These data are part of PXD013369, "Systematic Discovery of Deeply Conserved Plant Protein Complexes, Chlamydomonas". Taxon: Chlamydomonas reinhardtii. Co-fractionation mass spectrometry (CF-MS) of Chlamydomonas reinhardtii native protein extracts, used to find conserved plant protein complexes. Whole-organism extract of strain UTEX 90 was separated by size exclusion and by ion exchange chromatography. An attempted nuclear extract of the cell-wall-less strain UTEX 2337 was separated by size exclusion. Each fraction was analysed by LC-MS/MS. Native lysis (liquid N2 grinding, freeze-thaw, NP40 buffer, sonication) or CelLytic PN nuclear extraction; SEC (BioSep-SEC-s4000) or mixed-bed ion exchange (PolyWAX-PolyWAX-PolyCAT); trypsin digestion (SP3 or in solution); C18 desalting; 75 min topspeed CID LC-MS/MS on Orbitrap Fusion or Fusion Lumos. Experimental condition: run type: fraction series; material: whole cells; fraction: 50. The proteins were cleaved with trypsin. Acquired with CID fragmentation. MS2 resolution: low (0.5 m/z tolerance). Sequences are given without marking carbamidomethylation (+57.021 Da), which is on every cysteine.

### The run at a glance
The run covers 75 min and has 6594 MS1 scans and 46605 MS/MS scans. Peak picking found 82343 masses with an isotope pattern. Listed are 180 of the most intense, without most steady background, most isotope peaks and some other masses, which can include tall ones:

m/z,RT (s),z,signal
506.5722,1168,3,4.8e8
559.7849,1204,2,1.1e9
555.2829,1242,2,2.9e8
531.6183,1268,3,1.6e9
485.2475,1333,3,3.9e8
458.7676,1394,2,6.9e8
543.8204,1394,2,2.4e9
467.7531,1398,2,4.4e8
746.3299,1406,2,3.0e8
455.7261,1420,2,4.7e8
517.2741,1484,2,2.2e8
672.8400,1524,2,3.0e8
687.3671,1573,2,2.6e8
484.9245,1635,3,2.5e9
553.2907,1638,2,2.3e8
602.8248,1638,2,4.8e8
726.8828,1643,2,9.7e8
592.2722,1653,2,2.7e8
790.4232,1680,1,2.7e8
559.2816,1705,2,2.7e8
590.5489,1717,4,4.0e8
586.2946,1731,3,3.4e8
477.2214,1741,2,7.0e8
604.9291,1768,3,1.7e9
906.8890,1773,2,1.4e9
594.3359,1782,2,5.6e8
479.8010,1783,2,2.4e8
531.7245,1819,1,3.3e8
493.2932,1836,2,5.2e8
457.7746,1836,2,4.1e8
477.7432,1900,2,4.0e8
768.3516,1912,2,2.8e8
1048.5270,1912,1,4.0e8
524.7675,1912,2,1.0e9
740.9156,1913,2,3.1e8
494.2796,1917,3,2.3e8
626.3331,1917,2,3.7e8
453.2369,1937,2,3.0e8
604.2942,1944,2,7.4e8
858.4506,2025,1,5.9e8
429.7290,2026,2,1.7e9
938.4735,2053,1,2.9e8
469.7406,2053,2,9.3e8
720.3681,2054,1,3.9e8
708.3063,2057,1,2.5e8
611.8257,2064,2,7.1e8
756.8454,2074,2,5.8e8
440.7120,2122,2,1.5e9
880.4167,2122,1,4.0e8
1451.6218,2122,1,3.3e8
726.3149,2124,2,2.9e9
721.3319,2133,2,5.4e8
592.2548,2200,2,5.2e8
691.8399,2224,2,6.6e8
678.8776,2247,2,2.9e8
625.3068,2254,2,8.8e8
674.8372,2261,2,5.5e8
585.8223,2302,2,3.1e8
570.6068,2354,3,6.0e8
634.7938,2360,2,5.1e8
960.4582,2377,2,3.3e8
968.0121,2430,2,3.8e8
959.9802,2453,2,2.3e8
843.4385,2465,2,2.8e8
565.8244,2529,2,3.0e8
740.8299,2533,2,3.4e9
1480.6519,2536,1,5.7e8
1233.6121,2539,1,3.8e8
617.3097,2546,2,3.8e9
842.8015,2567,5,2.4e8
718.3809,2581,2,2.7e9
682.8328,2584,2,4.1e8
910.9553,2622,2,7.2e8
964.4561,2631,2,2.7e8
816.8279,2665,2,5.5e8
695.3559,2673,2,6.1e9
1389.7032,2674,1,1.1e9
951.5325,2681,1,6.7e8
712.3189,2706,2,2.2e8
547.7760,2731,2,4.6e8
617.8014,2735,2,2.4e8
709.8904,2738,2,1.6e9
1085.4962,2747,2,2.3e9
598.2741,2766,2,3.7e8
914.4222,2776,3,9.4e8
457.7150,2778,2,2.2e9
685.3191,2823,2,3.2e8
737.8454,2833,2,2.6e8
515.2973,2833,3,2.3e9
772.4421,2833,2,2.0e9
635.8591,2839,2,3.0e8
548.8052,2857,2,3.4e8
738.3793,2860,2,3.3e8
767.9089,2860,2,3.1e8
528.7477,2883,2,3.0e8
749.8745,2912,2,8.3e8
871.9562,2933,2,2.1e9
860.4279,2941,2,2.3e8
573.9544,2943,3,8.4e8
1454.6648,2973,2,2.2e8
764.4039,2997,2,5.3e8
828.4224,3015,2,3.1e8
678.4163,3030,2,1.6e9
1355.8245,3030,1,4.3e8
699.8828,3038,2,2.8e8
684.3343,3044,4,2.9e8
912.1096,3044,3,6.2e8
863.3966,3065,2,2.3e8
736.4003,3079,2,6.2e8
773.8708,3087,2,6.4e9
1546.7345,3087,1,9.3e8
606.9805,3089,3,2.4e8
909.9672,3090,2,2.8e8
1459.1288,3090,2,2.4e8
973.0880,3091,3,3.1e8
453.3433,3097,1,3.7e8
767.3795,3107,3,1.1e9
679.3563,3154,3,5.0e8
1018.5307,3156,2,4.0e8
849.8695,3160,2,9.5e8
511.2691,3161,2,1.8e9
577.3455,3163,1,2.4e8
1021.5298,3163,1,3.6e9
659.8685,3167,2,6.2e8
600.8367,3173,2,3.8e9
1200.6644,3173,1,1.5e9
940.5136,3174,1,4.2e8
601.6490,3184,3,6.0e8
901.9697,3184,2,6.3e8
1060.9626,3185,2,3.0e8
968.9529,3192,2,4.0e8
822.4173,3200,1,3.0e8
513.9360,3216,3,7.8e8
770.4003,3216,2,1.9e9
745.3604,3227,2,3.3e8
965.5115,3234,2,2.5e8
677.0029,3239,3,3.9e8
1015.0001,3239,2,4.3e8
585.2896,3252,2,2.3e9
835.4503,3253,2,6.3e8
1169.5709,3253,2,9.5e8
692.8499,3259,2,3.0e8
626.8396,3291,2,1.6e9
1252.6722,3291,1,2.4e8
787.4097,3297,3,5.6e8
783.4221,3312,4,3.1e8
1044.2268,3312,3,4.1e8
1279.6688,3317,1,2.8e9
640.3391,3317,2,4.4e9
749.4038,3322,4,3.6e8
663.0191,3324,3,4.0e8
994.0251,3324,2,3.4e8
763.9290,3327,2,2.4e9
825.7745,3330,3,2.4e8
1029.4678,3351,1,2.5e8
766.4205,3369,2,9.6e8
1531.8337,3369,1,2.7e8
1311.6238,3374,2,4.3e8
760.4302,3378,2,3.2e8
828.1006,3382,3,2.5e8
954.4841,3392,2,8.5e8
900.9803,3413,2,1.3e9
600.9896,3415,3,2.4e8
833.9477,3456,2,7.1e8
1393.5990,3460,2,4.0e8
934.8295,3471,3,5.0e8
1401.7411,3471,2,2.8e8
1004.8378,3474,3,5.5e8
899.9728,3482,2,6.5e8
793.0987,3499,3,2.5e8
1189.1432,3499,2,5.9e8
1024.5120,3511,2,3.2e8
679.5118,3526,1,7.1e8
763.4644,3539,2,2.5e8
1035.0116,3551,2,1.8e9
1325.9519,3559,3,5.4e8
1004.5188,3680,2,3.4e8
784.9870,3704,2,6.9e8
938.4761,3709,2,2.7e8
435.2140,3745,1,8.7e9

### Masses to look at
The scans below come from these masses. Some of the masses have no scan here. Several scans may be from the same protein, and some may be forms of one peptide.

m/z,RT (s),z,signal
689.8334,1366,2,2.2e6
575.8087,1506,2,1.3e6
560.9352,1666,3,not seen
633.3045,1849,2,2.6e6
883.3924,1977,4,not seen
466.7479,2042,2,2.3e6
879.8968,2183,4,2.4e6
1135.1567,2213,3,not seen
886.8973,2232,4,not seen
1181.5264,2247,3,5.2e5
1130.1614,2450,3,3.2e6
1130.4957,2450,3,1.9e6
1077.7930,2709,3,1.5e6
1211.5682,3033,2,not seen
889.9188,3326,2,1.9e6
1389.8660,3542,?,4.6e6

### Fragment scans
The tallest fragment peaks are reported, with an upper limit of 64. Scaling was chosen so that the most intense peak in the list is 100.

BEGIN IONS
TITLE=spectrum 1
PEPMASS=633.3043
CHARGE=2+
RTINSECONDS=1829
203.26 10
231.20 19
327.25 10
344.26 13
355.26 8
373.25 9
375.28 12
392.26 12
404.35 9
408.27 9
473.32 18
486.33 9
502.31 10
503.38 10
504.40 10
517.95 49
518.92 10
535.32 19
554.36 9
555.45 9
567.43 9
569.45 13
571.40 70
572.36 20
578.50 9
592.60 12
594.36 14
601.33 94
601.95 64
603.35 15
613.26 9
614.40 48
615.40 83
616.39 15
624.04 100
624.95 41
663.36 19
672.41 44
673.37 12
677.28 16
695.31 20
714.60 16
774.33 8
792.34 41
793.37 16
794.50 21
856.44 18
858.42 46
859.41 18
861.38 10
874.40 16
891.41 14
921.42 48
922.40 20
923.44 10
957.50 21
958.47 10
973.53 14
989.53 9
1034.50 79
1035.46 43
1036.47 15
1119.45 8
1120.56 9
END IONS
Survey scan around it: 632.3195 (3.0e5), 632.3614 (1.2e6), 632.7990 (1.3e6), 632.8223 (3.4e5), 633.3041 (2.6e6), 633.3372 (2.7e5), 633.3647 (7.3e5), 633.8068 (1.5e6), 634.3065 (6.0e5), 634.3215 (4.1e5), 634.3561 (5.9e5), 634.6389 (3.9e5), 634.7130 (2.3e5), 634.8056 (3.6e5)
Identified fragments:
231.20  b2
344.26  b3
404.35  y3
473.32  b4
517.95  y8²⁺
535.32  y4
567.43  y9²⁺
624.04  p-H2O²⁺
663.36  y5
774.33  y6-H2O
792.34  y6
793.37  y6 isotope
861.38  b7
921.42  y7
922.40  y7 isotope
989.53  b8
1034.50  y8
1035.46  y8 isotope
Matches:
* MVLEEQMQEK as its M+1 isotope (high)

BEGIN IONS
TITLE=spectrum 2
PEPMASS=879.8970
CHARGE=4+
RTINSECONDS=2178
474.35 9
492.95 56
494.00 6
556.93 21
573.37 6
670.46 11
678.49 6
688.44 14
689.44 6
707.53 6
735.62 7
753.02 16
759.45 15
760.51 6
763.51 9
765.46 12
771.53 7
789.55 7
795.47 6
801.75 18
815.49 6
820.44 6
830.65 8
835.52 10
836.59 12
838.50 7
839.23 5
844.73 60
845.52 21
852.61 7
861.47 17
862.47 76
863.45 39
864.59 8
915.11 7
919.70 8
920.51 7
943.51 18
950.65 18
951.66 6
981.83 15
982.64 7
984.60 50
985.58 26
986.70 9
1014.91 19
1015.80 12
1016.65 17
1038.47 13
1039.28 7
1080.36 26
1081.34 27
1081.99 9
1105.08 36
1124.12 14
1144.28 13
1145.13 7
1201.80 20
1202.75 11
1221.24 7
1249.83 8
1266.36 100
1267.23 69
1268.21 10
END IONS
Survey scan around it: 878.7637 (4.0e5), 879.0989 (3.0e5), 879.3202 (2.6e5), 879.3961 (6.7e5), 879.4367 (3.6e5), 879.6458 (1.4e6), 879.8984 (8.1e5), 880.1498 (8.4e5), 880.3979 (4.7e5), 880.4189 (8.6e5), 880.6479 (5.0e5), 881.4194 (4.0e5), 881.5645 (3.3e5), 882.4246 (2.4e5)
Identified fragments:
474.35  y5
556.93  b9²⁺
573.37  y6
688.44  y7
689.44  y7 isotope
735.62  b12²⁺
759.45  y8
760.51  y8 isotope
801.75  b20³⁺
915.11  b15²⁺
919.70  b23³⁺
950.65  b16²⁺
984.60  y10
985.58  y10 isotope
1038.47  b27³⁺
1080.36  b18²⁺
1144.28  b19²⁺
1201.80  b20²⁺
1266.36  b21²⁺
Matches:
* KRVEEPDEEPMEEETAMQQDEPQADVAQAGK as its M+2 isotope (high)
* KRVEEPDEEPMEEETAMQ(deam)QDEPQADVAQAGK as its M+1 isotope (very low)
The 1 Da shift has two readings: isotope or deamidation.

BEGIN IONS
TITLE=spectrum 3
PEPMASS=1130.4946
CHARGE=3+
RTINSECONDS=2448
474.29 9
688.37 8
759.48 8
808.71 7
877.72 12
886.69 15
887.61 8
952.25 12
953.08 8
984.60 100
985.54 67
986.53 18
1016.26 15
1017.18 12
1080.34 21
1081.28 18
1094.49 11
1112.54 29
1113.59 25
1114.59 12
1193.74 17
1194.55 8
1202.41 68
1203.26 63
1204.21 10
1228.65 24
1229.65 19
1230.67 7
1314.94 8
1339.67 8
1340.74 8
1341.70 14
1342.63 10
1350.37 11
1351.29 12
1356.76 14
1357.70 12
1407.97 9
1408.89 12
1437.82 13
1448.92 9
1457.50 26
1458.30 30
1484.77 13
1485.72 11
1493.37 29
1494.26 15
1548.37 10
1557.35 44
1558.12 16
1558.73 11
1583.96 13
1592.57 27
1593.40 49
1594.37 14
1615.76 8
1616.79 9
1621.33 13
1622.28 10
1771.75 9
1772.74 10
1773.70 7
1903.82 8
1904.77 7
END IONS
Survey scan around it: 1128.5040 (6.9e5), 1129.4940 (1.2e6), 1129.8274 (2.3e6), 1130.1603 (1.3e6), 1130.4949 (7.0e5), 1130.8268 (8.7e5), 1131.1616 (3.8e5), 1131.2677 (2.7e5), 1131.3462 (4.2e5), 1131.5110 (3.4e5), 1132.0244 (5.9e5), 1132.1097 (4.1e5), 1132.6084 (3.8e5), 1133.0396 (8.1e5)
Identified fragments:
474.29  y5
688.37  y7
759.48  y8
808.71  y15²⁺
877.72  b15-H2O²⁺
952.25  b16²⁺
984.60  b8
1016.26  b17²⁺
1080.34  b18²⁺
1202.41  b20²⁺ or y22²⁺
1314.94  b22²⁺
1339.67  y13-H2O
1341.70  b11
1342.63  b11 isotope
1407.97  b24²⁺
1437.82  y26²⁺
1448.92  b25-H2O²⁺
1457.50  b25²⁺
1493.37  b26²⁺ or y27-H2O²⁺
1548.37  b27-H2O²⁺
1557.35  b27²⁺
1583.96  b28-H2O²⁺
1592.57  b28²⁺
1616.79  y15
1621.33  b29²⁺
1771.75  b15
1772.74  b15 isotope
Matches:
* RVEEPDEEPMEEETAMQQDEPQ(deam)ADVAQAGK as its M+2 isotope (low)
* RVEEPDEEPMEEETAMQQ(deam)DEPQADVAQAGK as its M+2 isotope (very low)
* RVEEPDEEPMEEETAMQ(deam)QDEPQADVAQAGK as its M+2 isotope (very low)

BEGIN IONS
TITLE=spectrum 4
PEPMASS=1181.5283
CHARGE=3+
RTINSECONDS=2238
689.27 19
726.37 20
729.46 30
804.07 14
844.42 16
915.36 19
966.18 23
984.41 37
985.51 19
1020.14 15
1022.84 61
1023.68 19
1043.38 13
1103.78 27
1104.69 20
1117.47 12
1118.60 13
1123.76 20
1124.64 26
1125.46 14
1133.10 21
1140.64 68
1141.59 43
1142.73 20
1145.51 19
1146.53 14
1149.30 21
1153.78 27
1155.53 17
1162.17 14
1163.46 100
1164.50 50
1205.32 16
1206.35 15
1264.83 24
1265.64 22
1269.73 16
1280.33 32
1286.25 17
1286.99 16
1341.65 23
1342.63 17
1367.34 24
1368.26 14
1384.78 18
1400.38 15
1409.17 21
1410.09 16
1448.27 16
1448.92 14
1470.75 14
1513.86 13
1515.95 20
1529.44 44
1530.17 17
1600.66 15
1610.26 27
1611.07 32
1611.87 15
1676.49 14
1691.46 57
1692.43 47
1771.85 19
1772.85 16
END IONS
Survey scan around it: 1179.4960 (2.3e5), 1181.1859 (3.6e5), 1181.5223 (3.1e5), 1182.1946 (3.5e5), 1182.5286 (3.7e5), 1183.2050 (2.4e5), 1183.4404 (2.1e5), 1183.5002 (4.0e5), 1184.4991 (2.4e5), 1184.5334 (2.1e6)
Identified fragments:
726.37  b6
729.46  y7
844.42  y8
915.36  y9
984.41  b8
985.51  b8 isotope
1140.64  y11
1141.59  y11 isotope
1269.73  y12
1280.33  y23²⁺
1341.65  b11
1342.63  b11 isotope
1384.78  y13
1409.17  y25²⁺
1448.27  b25-H2O²⁺
1470.75  b12
1771.85  y16 or b15
Matches:
* RVEEPDEEPMEEETAMQQDEPQADVAQAGKR (high)

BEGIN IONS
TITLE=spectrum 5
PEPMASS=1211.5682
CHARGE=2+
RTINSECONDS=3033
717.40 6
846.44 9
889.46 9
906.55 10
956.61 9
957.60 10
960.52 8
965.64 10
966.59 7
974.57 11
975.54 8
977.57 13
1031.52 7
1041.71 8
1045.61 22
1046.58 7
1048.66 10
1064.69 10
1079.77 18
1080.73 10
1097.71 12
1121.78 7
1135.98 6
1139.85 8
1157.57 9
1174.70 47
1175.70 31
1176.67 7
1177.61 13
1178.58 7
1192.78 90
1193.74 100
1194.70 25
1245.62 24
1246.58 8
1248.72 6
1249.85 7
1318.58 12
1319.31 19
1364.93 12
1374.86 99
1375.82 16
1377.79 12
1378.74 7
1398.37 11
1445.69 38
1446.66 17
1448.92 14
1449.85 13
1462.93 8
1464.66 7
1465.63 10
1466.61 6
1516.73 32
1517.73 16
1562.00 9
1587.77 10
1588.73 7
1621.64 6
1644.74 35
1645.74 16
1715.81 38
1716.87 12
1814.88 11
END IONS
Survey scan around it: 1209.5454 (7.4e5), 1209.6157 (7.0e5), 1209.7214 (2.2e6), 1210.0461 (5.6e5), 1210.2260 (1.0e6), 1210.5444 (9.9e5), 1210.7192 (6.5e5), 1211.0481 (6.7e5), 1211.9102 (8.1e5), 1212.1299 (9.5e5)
Identified fragments:
717.40  y6
846.44  y7
889.46  b9-NH3
906.55  b9
960.52  b10-NH3
974.57  y8
975.54  y8 isotope
977.57  b10
1031.52  b11-NH3
1045.61  y9
1046.58  y9 isotope
1048.66  b11
1157.57  y10-NH3
1174.70  y10
1175.70  y10 isotope
1177.61  b12
1178.58  b12 isotope
1245.62  y11
1246.58  y11 isotope
1248.72  b13
1374.86  y12
1375.82  y12 isotope
1377.79  b14
1378.74  b14 isotope
1445.69  y13
1446.66  y13 isotope
1516.73  y14
1517.73  y14 isotope
1587.77  y15
1588.73  y15 isotope
1644.74  y16
1645.74  y16 isotope
1715.81  y17
1716.87  y17 isotope
1814.88  y18
Matches:
* AFNQFVAGAAAEAEAQEQENQAK (very high)

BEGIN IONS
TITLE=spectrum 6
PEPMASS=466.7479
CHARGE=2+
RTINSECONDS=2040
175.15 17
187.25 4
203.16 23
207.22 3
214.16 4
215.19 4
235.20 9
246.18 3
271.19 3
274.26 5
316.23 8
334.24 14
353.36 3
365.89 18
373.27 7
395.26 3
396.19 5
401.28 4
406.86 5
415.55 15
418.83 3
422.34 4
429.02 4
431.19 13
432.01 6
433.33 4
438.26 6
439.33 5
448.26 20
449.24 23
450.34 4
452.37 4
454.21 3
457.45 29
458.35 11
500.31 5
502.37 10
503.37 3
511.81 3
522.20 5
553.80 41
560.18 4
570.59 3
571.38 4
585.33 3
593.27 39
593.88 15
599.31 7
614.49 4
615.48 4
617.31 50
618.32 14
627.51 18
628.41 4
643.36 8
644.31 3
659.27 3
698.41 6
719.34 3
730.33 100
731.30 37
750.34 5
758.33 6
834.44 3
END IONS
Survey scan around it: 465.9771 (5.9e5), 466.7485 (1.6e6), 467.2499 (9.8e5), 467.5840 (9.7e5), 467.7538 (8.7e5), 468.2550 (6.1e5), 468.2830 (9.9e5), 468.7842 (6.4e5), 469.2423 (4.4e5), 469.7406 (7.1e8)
Identified fragments:
175.15  y1 or a2
203.16  b2
274.26  y2
316.23  b3
365.89  y6²⁺
373.27  y3
431.19  b4
502.37  y4
503.37  y4 isotope
560.18  b5
599.31  y5-H2O
617.31  y5
618.32  y5 isotope
659.27  b6
730.33  y6
731.30  y6 isotope
758.33  b7
Matches:
* AMIDEVVR (very high)

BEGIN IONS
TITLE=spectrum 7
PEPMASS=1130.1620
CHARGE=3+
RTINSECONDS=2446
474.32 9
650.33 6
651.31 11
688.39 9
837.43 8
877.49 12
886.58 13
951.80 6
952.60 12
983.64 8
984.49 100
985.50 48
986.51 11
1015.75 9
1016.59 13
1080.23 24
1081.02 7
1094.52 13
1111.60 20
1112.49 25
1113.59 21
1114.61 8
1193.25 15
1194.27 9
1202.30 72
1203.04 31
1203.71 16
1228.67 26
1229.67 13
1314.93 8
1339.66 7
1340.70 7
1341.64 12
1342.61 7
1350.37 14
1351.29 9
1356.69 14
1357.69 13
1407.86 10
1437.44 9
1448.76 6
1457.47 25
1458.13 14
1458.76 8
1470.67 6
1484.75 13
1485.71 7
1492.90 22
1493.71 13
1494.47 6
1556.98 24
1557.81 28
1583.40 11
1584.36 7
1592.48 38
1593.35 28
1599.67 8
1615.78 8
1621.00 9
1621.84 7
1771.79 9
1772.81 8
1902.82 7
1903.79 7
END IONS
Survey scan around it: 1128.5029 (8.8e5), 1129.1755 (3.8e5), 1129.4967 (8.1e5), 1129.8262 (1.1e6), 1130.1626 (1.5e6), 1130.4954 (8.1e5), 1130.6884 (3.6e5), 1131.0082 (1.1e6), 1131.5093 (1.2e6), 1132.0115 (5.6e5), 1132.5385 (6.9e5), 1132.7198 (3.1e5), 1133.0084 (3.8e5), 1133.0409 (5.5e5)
Identified fragments:
474.32  y5
688.39  y7
837.43  b7-H2O
877.49  b15-H2O²⁺
886.58  b15²⁺
951.80  b16²⁺
984.49  b8 or y10
1080.23  b18²⁺
1113.59  y11
1114.61  y11 isotope
1193.25  b20-H2O²⁺ or y22-H2O²⁺
1202.30  y22²⁺ or b20²⁺
1228.67  y12
1229.67  y12 isotope
1314.93  b22²⁺
1339.66  y13-NH3
1340.70  y13-NH3 isotope
1341.64  b11
1342.61  b11 isotope
1350.37  b23²⁺
1356.69  y13
1357.69  y13 isotope
1407.86  b24²⁺
1437.44  y26²⁺
1457.47  b25²⁺
1470.67  b12
1484.75  y14
1485.71  y14 isotope
1492.90  b26²⁺ or y27-H2O²⁺
1556.98  b27²⁺
1583.40  b28-H2O²⁺
1592.48  b28²⁺
1599.67  b13
1621.00  b29²⁺
1771.79  b15
1772.81  b15 isotope
1902.82  b16
1903.79  b16 isotope
Matches:
* RVEEPDEEPMEEETAMQQDEPQADVAQAGK as its M+2 isotope (moderate)
* RVEEPDEEPMEEETAMQQDEPQ(deam)ADVAQAGK as its M+1 isotope (very low)
The 1 Da shift has two readings: isotope or deamidation.

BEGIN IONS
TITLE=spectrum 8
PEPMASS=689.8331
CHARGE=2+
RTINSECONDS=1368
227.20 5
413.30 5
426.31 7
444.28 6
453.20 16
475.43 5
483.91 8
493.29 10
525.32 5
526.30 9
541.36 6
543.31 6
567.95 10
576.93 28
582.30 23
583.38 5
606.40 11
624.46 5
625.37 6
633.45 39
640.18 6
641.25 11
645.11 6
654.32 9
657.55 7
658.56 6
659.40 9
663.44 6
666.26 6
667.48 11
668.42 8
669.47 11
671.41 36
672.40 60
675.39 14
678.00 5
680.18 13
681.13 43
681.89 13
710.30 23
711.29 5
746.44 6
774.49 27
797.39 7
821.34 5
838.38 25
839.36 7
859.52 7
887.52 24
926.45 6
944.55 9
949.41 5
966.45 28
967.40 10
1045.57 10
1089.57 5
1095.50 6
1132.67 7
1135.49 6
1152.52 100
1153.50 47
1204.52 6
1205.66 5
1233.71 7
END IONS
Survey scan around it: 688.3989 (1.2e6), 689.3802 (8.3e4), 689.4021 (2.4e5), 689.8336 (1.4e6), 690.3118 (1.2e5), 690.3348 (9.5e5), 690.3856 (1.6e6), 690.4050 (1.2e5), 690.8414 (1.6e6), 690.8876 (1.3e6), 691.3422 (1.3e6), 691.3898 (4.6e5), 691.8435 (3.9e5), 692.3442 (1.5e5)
Identified fragments:
227.20  b2
413.30  b4
453.20  y3
483.91  y7²⁺
541.36  b5
567.95  y9-H2O²⁺
576.93  y9²⁺
582.30  y4
583.38  y4 isotope
633.45  y10²⁺
669.47  b6
681.13  p-H2O²⁺
710.30  y5
711.29  y5 isotope
797.39  b7
821.34  y6-NH3
838.38  y6
839.36  y6 isotope
926.45  b8
949.41  y7-NH3
966.45  y7
967.40  y7 isotope
1089.57  b9
1095.50  y8
1135.49  y9-NH3
1152.52  y9
1153.50  y9 isotope
1204.52  b10
1205.66  b10 isotope
Matches:
* IIGEQQQEYDR (very high)

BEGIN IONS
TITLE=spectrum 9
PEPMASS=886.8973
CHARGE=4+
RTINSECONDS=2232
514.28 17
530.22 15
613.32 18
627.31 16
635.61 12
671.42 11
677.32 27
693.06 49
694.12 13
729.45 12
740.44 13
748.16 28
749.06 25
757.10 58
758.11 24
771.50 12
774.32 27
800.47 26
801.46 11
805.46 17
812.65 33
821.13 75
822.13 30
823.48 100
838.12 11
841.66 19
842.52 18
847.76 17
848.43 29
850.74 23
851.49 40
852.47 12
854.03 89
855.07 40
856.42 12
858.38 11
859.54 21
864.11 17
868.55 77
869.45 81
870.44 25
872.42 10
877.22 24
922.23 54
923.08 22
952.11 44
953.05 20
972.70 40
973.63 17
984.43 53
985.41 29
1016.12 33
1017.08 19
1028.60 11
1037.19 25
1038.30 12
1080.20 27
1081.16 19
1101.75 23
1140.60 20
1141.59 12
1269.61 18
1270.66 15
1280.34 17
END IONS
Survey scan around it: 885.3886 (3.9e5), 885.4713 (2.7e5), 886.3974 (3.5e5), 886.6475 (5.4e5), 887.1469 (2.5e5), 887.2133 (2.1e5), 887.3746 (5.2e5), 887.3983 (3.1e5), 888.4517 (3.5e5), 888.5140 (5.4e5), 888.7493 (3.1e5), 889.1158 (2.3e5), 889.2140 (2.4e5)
Identified fragments:
514.28  b4
613.32  y6-NH3
671.42  b11²⁺
693.06  y13²⁺
729.45  y7
757.10  y14²⁺
800.47  b13²⁺
821.13  y15²⁺
854.03  y23³⁺
922.23  y17²⁺
952.11  b16²⁺
972.70  y18²⁺
984.43  b8
985.41  b8 isotope
1016.12  b17²⁺
1037.19  y19²⁺
1080.20  b18²⁺
1101.75  y20²⁺
1140.60  y11
1141.59  y11 isotope
1269.61  y12
1270.66  y12 isotope
1280.34  y23²⁺
Matches:
* RVEEPDEEPMEEETAMQQDEPQADVAQAGKR as its M+2 isotope (high)

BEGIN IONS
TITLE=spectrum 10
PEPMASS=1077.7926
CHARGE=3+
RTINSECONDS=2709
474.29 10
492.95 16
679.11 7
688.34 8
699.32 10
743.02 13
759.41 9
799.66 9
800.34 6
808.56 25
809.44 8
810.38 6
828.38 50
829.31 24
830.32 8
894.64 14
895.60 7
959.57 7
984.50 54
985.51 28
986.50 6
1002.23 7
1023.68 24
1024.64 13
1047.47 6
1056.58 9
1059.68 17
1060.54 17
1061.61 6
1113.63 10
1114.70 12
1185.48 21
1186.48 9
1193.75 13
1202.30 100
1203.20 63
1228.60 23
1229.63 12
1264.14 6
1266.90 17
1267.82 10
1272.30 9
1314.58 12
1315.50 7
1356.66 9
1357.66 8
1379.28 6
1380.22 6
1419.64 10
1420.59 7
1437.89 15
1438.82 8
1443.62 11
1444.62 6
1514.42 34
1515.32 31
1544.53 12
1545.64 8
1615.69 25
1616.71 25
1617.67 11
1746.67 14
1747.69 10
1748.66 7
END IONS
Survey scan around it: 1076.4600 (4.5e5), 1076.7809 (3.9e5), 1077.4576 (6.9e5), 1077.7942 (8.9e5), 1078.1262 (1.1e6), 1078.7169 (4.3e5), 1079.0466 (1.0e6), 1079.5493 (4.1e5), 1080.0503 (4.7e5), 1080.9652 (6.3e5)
Identified fragments:
474.29  y5
492.95  y10²⁺
679.11  y13²⁺
688.34  y7
699.32  b6
743.02  y14²⁺
759.41  y8
808.56  y15²⁺ or b14²⁺
828.38  b7
829.31  b7 isotope
894.64  y17²⁺
984.50  y10
985.51  y10 isotope
1002.23  b17²⁺
1023.68  y19²⁺
1056.58  b9
1059.68  b18²⁺
1113.63  y11
1185.48  b10
1186.48  b10 isotope
1202.30  y22²⁺
1228.60  y12
1229.63  y12 isotope
1266.90  y23²⁺
1272.30  b22²⁺
1314.58  b11
1315.50  b11 isotope
1356.66  y13
1357.66  y13 isotope
1379.28  b24²⁺
1443.62  b12
1444.62  b12 isotope
1514.42  b27²⁺
1544.53  b13
1545.64  b13 isotope
1615.69  b14 or y15
1746.67  b15
1747.69  b15 isotope
Matches:
* VEEPDEEPMEEETAMQQDEPQADVAQAGK as its M+1 isotope (high)
* VEEPDEEPMEEETAMQ(deam)QDEPQADVAQAGK (very low)
* VEEPDEEPMEEETAMQQ(deam)DEPQADVAQAGK (very low)
The 1 Da shift has two readings: isotope or deamidation.

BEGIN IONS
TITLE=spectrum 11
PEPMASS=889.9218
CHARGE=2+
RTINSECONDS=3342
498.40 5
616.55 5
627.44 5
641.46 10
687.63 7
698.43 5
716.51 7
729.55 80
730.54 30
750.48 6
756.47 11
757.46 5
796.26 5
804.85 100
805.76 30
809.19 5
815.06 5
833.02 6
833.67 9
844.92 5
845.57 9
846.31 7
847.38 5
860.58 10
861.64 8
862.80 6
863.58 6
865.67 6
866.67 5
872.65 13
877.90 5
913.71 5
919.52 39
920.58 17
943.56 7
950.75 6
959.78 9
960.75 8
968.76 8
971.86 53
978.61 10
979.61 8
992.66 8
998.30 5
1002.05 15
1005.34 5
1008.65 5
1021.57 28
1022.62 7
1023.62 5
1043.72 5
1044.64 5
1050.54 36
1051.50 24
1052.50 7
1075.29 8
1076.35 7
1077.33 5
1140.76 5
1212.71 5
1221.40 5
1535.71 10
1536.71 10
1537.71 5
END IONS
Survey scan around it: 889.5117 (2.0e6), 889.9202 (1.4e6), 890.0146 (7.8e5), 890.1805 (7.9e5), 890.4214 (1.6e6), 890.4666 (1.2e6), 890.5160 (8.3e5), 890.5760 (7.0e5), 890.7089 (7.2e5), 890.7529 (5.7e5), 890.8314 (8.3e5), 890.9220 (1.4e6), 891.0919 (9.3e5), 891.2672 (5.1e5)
Identified fragments:
498.40  b5
627.44  b6
641.46  y10²⁺
729.55  y6
730.54  y6 isotope
756.47  b7
757.46  b7 isotope
833.67  y14²⁺
860.58  y7
919.52  b8
920.58  b8 isotope
1050.54  b9
1051.50  b9 isotope
1535.71  b13
1536.71  b13 isotope
Matches:
* (ac)-AVDAVEEYMPPQYPK (low)

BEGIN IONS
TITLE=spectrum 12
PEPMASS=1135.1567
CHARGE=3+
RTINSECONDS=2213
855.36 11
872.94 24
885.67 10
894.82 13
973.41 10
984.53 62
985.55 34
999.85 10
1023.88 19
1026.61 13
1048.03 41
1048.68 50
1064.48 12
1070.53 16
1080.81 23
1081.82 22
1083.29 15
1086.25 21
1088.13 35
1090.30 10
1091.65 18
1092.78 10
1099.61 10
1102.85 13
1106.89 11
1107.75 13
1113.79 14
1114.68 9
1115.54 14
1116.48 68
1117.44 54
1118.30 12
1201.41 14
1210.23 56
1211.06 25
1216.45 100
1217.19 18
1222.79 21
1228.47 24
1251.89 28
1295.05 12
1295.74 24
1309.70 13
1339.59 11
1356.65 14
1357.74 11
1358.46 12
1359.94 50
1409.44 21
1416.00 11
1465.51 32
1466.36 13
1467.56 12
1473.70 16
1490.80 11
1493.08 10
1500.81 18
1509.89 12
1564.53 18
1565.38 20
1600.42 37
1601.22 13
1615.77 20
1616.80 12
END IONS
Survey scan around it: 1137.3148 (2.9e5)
Identified fragments:
855.36  b7
894.82  y17²⁺ or b15²⁺
984.53  y10 or b8
1064.48  b9-NH3
1113.79  y11
1114.68  y11 isotope
1210.23  b20²⁺ or y22²⁺
1228.47  b10 or y12
1356.65  y13
1465.51  b25²⁺
1565.38  b27²⁺
1615.77  b13
Matches:
* RVEEPDEEPM(ox)EEETAMQ(deam)QDEPQADVAQAGK (very low)
* RVEEPDEEPM(ox)EEETAMQQDEPQADVAQAGK as its M+1 isotope (very low)
* RVEEPDEEPM(ox)EEETAMQQDEPQ(deam)ADVAQAGK (very low)
* RVEEPDEEPM(ox)EEETAMQQ(deam)DEPQADVAQAGK (very low)

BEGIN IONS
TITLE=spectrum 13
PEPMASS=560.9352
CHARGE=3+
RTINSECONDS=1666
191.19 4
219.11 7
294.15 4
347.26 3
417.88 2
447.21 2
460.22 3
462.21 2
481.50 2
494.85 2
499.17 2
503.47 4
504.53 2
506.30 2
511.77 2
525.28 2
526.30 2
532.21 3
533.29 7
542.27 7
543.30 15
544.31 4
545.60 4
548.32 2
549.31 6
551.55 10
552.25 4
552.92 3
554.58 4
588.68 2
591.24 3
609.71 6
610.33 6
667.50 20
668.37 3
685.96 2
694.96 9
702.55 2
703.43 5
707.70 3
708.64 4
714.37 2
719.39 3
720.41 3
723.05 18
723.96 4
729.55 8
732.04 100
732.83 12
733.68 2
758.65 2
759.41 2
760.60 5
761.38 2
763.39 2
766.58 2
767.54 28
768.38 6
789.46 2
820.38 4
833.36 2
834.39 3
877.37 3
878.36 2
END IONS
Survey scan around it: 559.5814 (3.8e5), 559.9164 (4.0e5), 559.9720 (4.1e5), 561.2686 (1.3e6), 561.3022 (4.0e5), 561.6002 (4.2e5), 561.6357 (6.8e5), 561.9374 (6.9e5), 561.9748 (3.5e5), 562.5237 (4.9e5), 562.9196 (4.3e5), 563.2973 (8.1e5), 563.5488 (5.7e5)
Identified fragments:
191.19  a2
219.11  b2
460.22  y4
591.24  y5
667.50  y11²⁺
694.96  b12-H2O²⁺
719.39  y6
723.05  y12-H2O²⁺
732.04  y12²⁺
767.54  y13²⁺
Matches:
* FAEDEKLEQMNAQK (very high)

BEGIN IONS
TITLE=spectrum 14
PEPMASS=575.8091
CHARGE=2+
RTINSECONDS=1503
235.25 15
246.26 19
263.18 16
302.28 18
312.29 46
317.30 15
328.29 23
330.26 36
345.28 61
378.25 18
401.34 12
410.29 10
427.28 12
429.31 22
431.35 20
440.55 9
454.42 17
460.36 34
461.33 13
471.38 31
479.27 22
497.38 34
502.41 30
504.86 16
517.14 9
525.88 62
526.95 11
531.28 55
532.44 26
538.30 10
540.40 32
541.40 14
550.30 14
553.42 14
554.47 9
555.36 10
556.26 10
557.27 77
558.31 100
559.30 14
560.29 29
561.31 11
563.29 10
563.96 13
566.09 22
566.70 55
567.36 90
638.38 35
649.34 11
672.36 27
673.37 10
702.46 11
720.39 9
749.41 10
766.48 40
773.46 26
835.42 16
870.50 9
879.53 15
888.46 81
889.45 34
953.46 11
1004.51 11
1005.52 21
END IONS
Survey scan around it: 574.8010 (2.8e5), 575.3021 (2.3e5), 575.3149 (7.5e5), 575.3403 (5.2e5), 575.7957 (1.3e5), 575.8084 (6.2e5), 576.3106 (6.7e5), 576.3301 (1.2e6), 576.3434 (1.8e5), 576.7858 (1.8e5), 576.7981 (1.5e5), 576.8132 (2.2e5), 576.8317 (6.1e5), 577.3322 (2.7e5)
Identified fragments:
235.25  a2
246.26  y2
263.18  b2
317.30  y3
378.25  b3
431.35  y4
479.27  b4
502.41  y5
550.30  a5
560.29  b5-H2O
561.31  b5-H2O isotope
566.70  p-H2O²⁺
649.34  b6
672.36  y7
673.37  y7 isotope
720.39  b7
773.46  y8
870.50  y9-H2O
888.46  y9
889.45  y9 isotope
1004.51  b10
Matches:
* VYDTVAANAVK (very high)

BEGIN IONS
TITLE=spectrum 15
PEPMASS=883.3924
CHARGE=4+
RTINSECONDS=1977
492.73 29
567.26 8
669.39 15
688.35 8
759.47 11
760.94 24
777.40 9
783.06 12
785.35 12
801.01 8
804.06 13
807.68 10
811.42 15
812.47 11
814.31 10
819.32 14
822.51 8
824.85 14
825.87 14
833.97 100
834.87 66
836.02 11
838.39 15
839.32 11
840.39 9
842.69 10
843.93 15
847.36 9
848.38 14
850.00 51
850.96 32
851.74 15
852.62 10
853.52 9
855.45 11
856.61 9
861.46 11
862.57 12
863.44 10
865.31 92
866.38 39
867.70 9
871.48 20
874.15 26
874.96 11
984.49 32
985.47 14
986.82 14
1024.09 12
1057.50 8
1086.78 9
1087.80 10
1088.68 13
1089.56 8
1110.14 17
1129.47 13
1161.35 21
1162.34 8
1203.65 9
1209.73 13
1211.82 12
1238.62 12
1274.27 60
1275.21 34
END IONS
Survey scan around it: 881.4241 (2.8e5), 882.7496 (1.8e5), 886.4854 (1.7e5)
Identified fragments:
688.35  y7
759.47  y8
843.93  y16²⁺
850.00  b21³⁺
984.49  y10
985.47  y10 isotope
1209.73  b20²⁺ or b10
1274.27  b21²⁺
Matches:
* KRVEEPDEEPM(ox)EEETAMQQDEPQADVAQAGK (low)
* KRVEEPDEEPMEEETAM(ox)QQDEPQADVAQAGK (very low)
The peaks do not settle the modification site.

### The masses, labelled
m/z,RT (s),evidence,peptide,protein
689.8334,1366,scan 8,IIGEQQQEYDR,Meiosis-specific nuclear structural protein 1 (A0A2K3CRG7)
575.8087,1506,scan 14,VYDTVAANAVK,Meiosis-specific nuclear structural protein 1 (A0A2K3CRG7)
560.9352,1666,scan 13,FAEDEKLEQMNAQK,Meiosis-specific nuclear structural protein 1 (A0A2K3CRG7)
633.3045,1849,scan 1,MVLEEQMQEK as its M+1 isotope,Meiosis-specific nuclear structural protein 1 (A0A2K3CRG7)
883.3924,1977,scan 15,KRVEEPDEEPM(ox)EEETAMQQDEPQADVAQAGK (uncertain),"Coiled-coil domain-containing protein 86 (A8JGI7), if the peptide is right"
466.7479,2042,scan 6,AMIDEVVR,Meiosis-specific nuclear structural protein 1 (A0A2K3CRG7)
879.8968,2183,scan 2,KRVEEPDEEPMEEETAMQQDEPQADVAQAGK as its M+2 isotope,Coiled-coil domain-containing protein 86 (A8JGI7)
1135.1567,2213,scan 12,RVEEPDEEPM(ox)EEETAMQ(deam)QDEPQADVAQAGK (modification uncertain),Coiled-coil domain-containing protein 86 (A8JGI7)
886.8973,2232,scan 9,RVEEPDEEPMEEETAMQQDEPQADVAQAGKR as its M+2 isotope,Coiled-coil domain-containing protein 86 (A8JGI7)
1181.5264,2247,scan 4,RVEEPDEEPMEEETAMQQDEPQADVAQAGKR,Coiled-coil domain-containing protein 86 (A8JGI7)
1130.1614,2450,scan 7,RVEEPDEEPMEEETAMQQDEPQADVAQAGK as its M+2 isotope (uncertain),Coiled-coil domain-containing protein 86 (A8JGI7)
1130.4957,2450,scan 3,RVEEPDEEPMEEETAMQQDEPQ(deam)ADVAQAGK as its M+2 isotope (uncertain),Coiled-coil domain-containing protein 86 (A8JGI7)
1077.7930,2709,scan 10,VEEPDEEPMEEETAMQQDEPQADVAQAGK as its M+1 isotope,Coiled-coil domain-containing protein 86 (A8JGI7)
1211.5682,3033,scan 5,AFNQFVAGAAAEAEAQEQENQAK,Meiosis-specific nuclear structural protein 1 (A0A2K3CRG7)
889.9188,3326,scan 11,(ac)-AVDAVEEYMPPQYPK (uncertain),"Coiled-coil domain-containing protein 86 (A8JGI7), if the peptide is right"
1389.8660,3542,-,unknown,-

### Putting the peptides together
- Scans 1, 5, 6, 8, 13 and 14: 6 peptides of Meiosis-specific nuclear structural protein 1 (CHLRE_17g737100v5, A0A2K3CRG7). These scans cover residues 51-61, 157-190, 200-209, 225-232 and 394-407 of its 505 residues.
- Scans 2, 3, 4, 7, 9, 10 and 12: 4 peptides of Coiled-coil domain-containing protein 86 (CHLRE_12g499000v5, A8JGI7). These scans cover residues 45-76 of its 193 residues. Scans 11 and 15 may belong here too.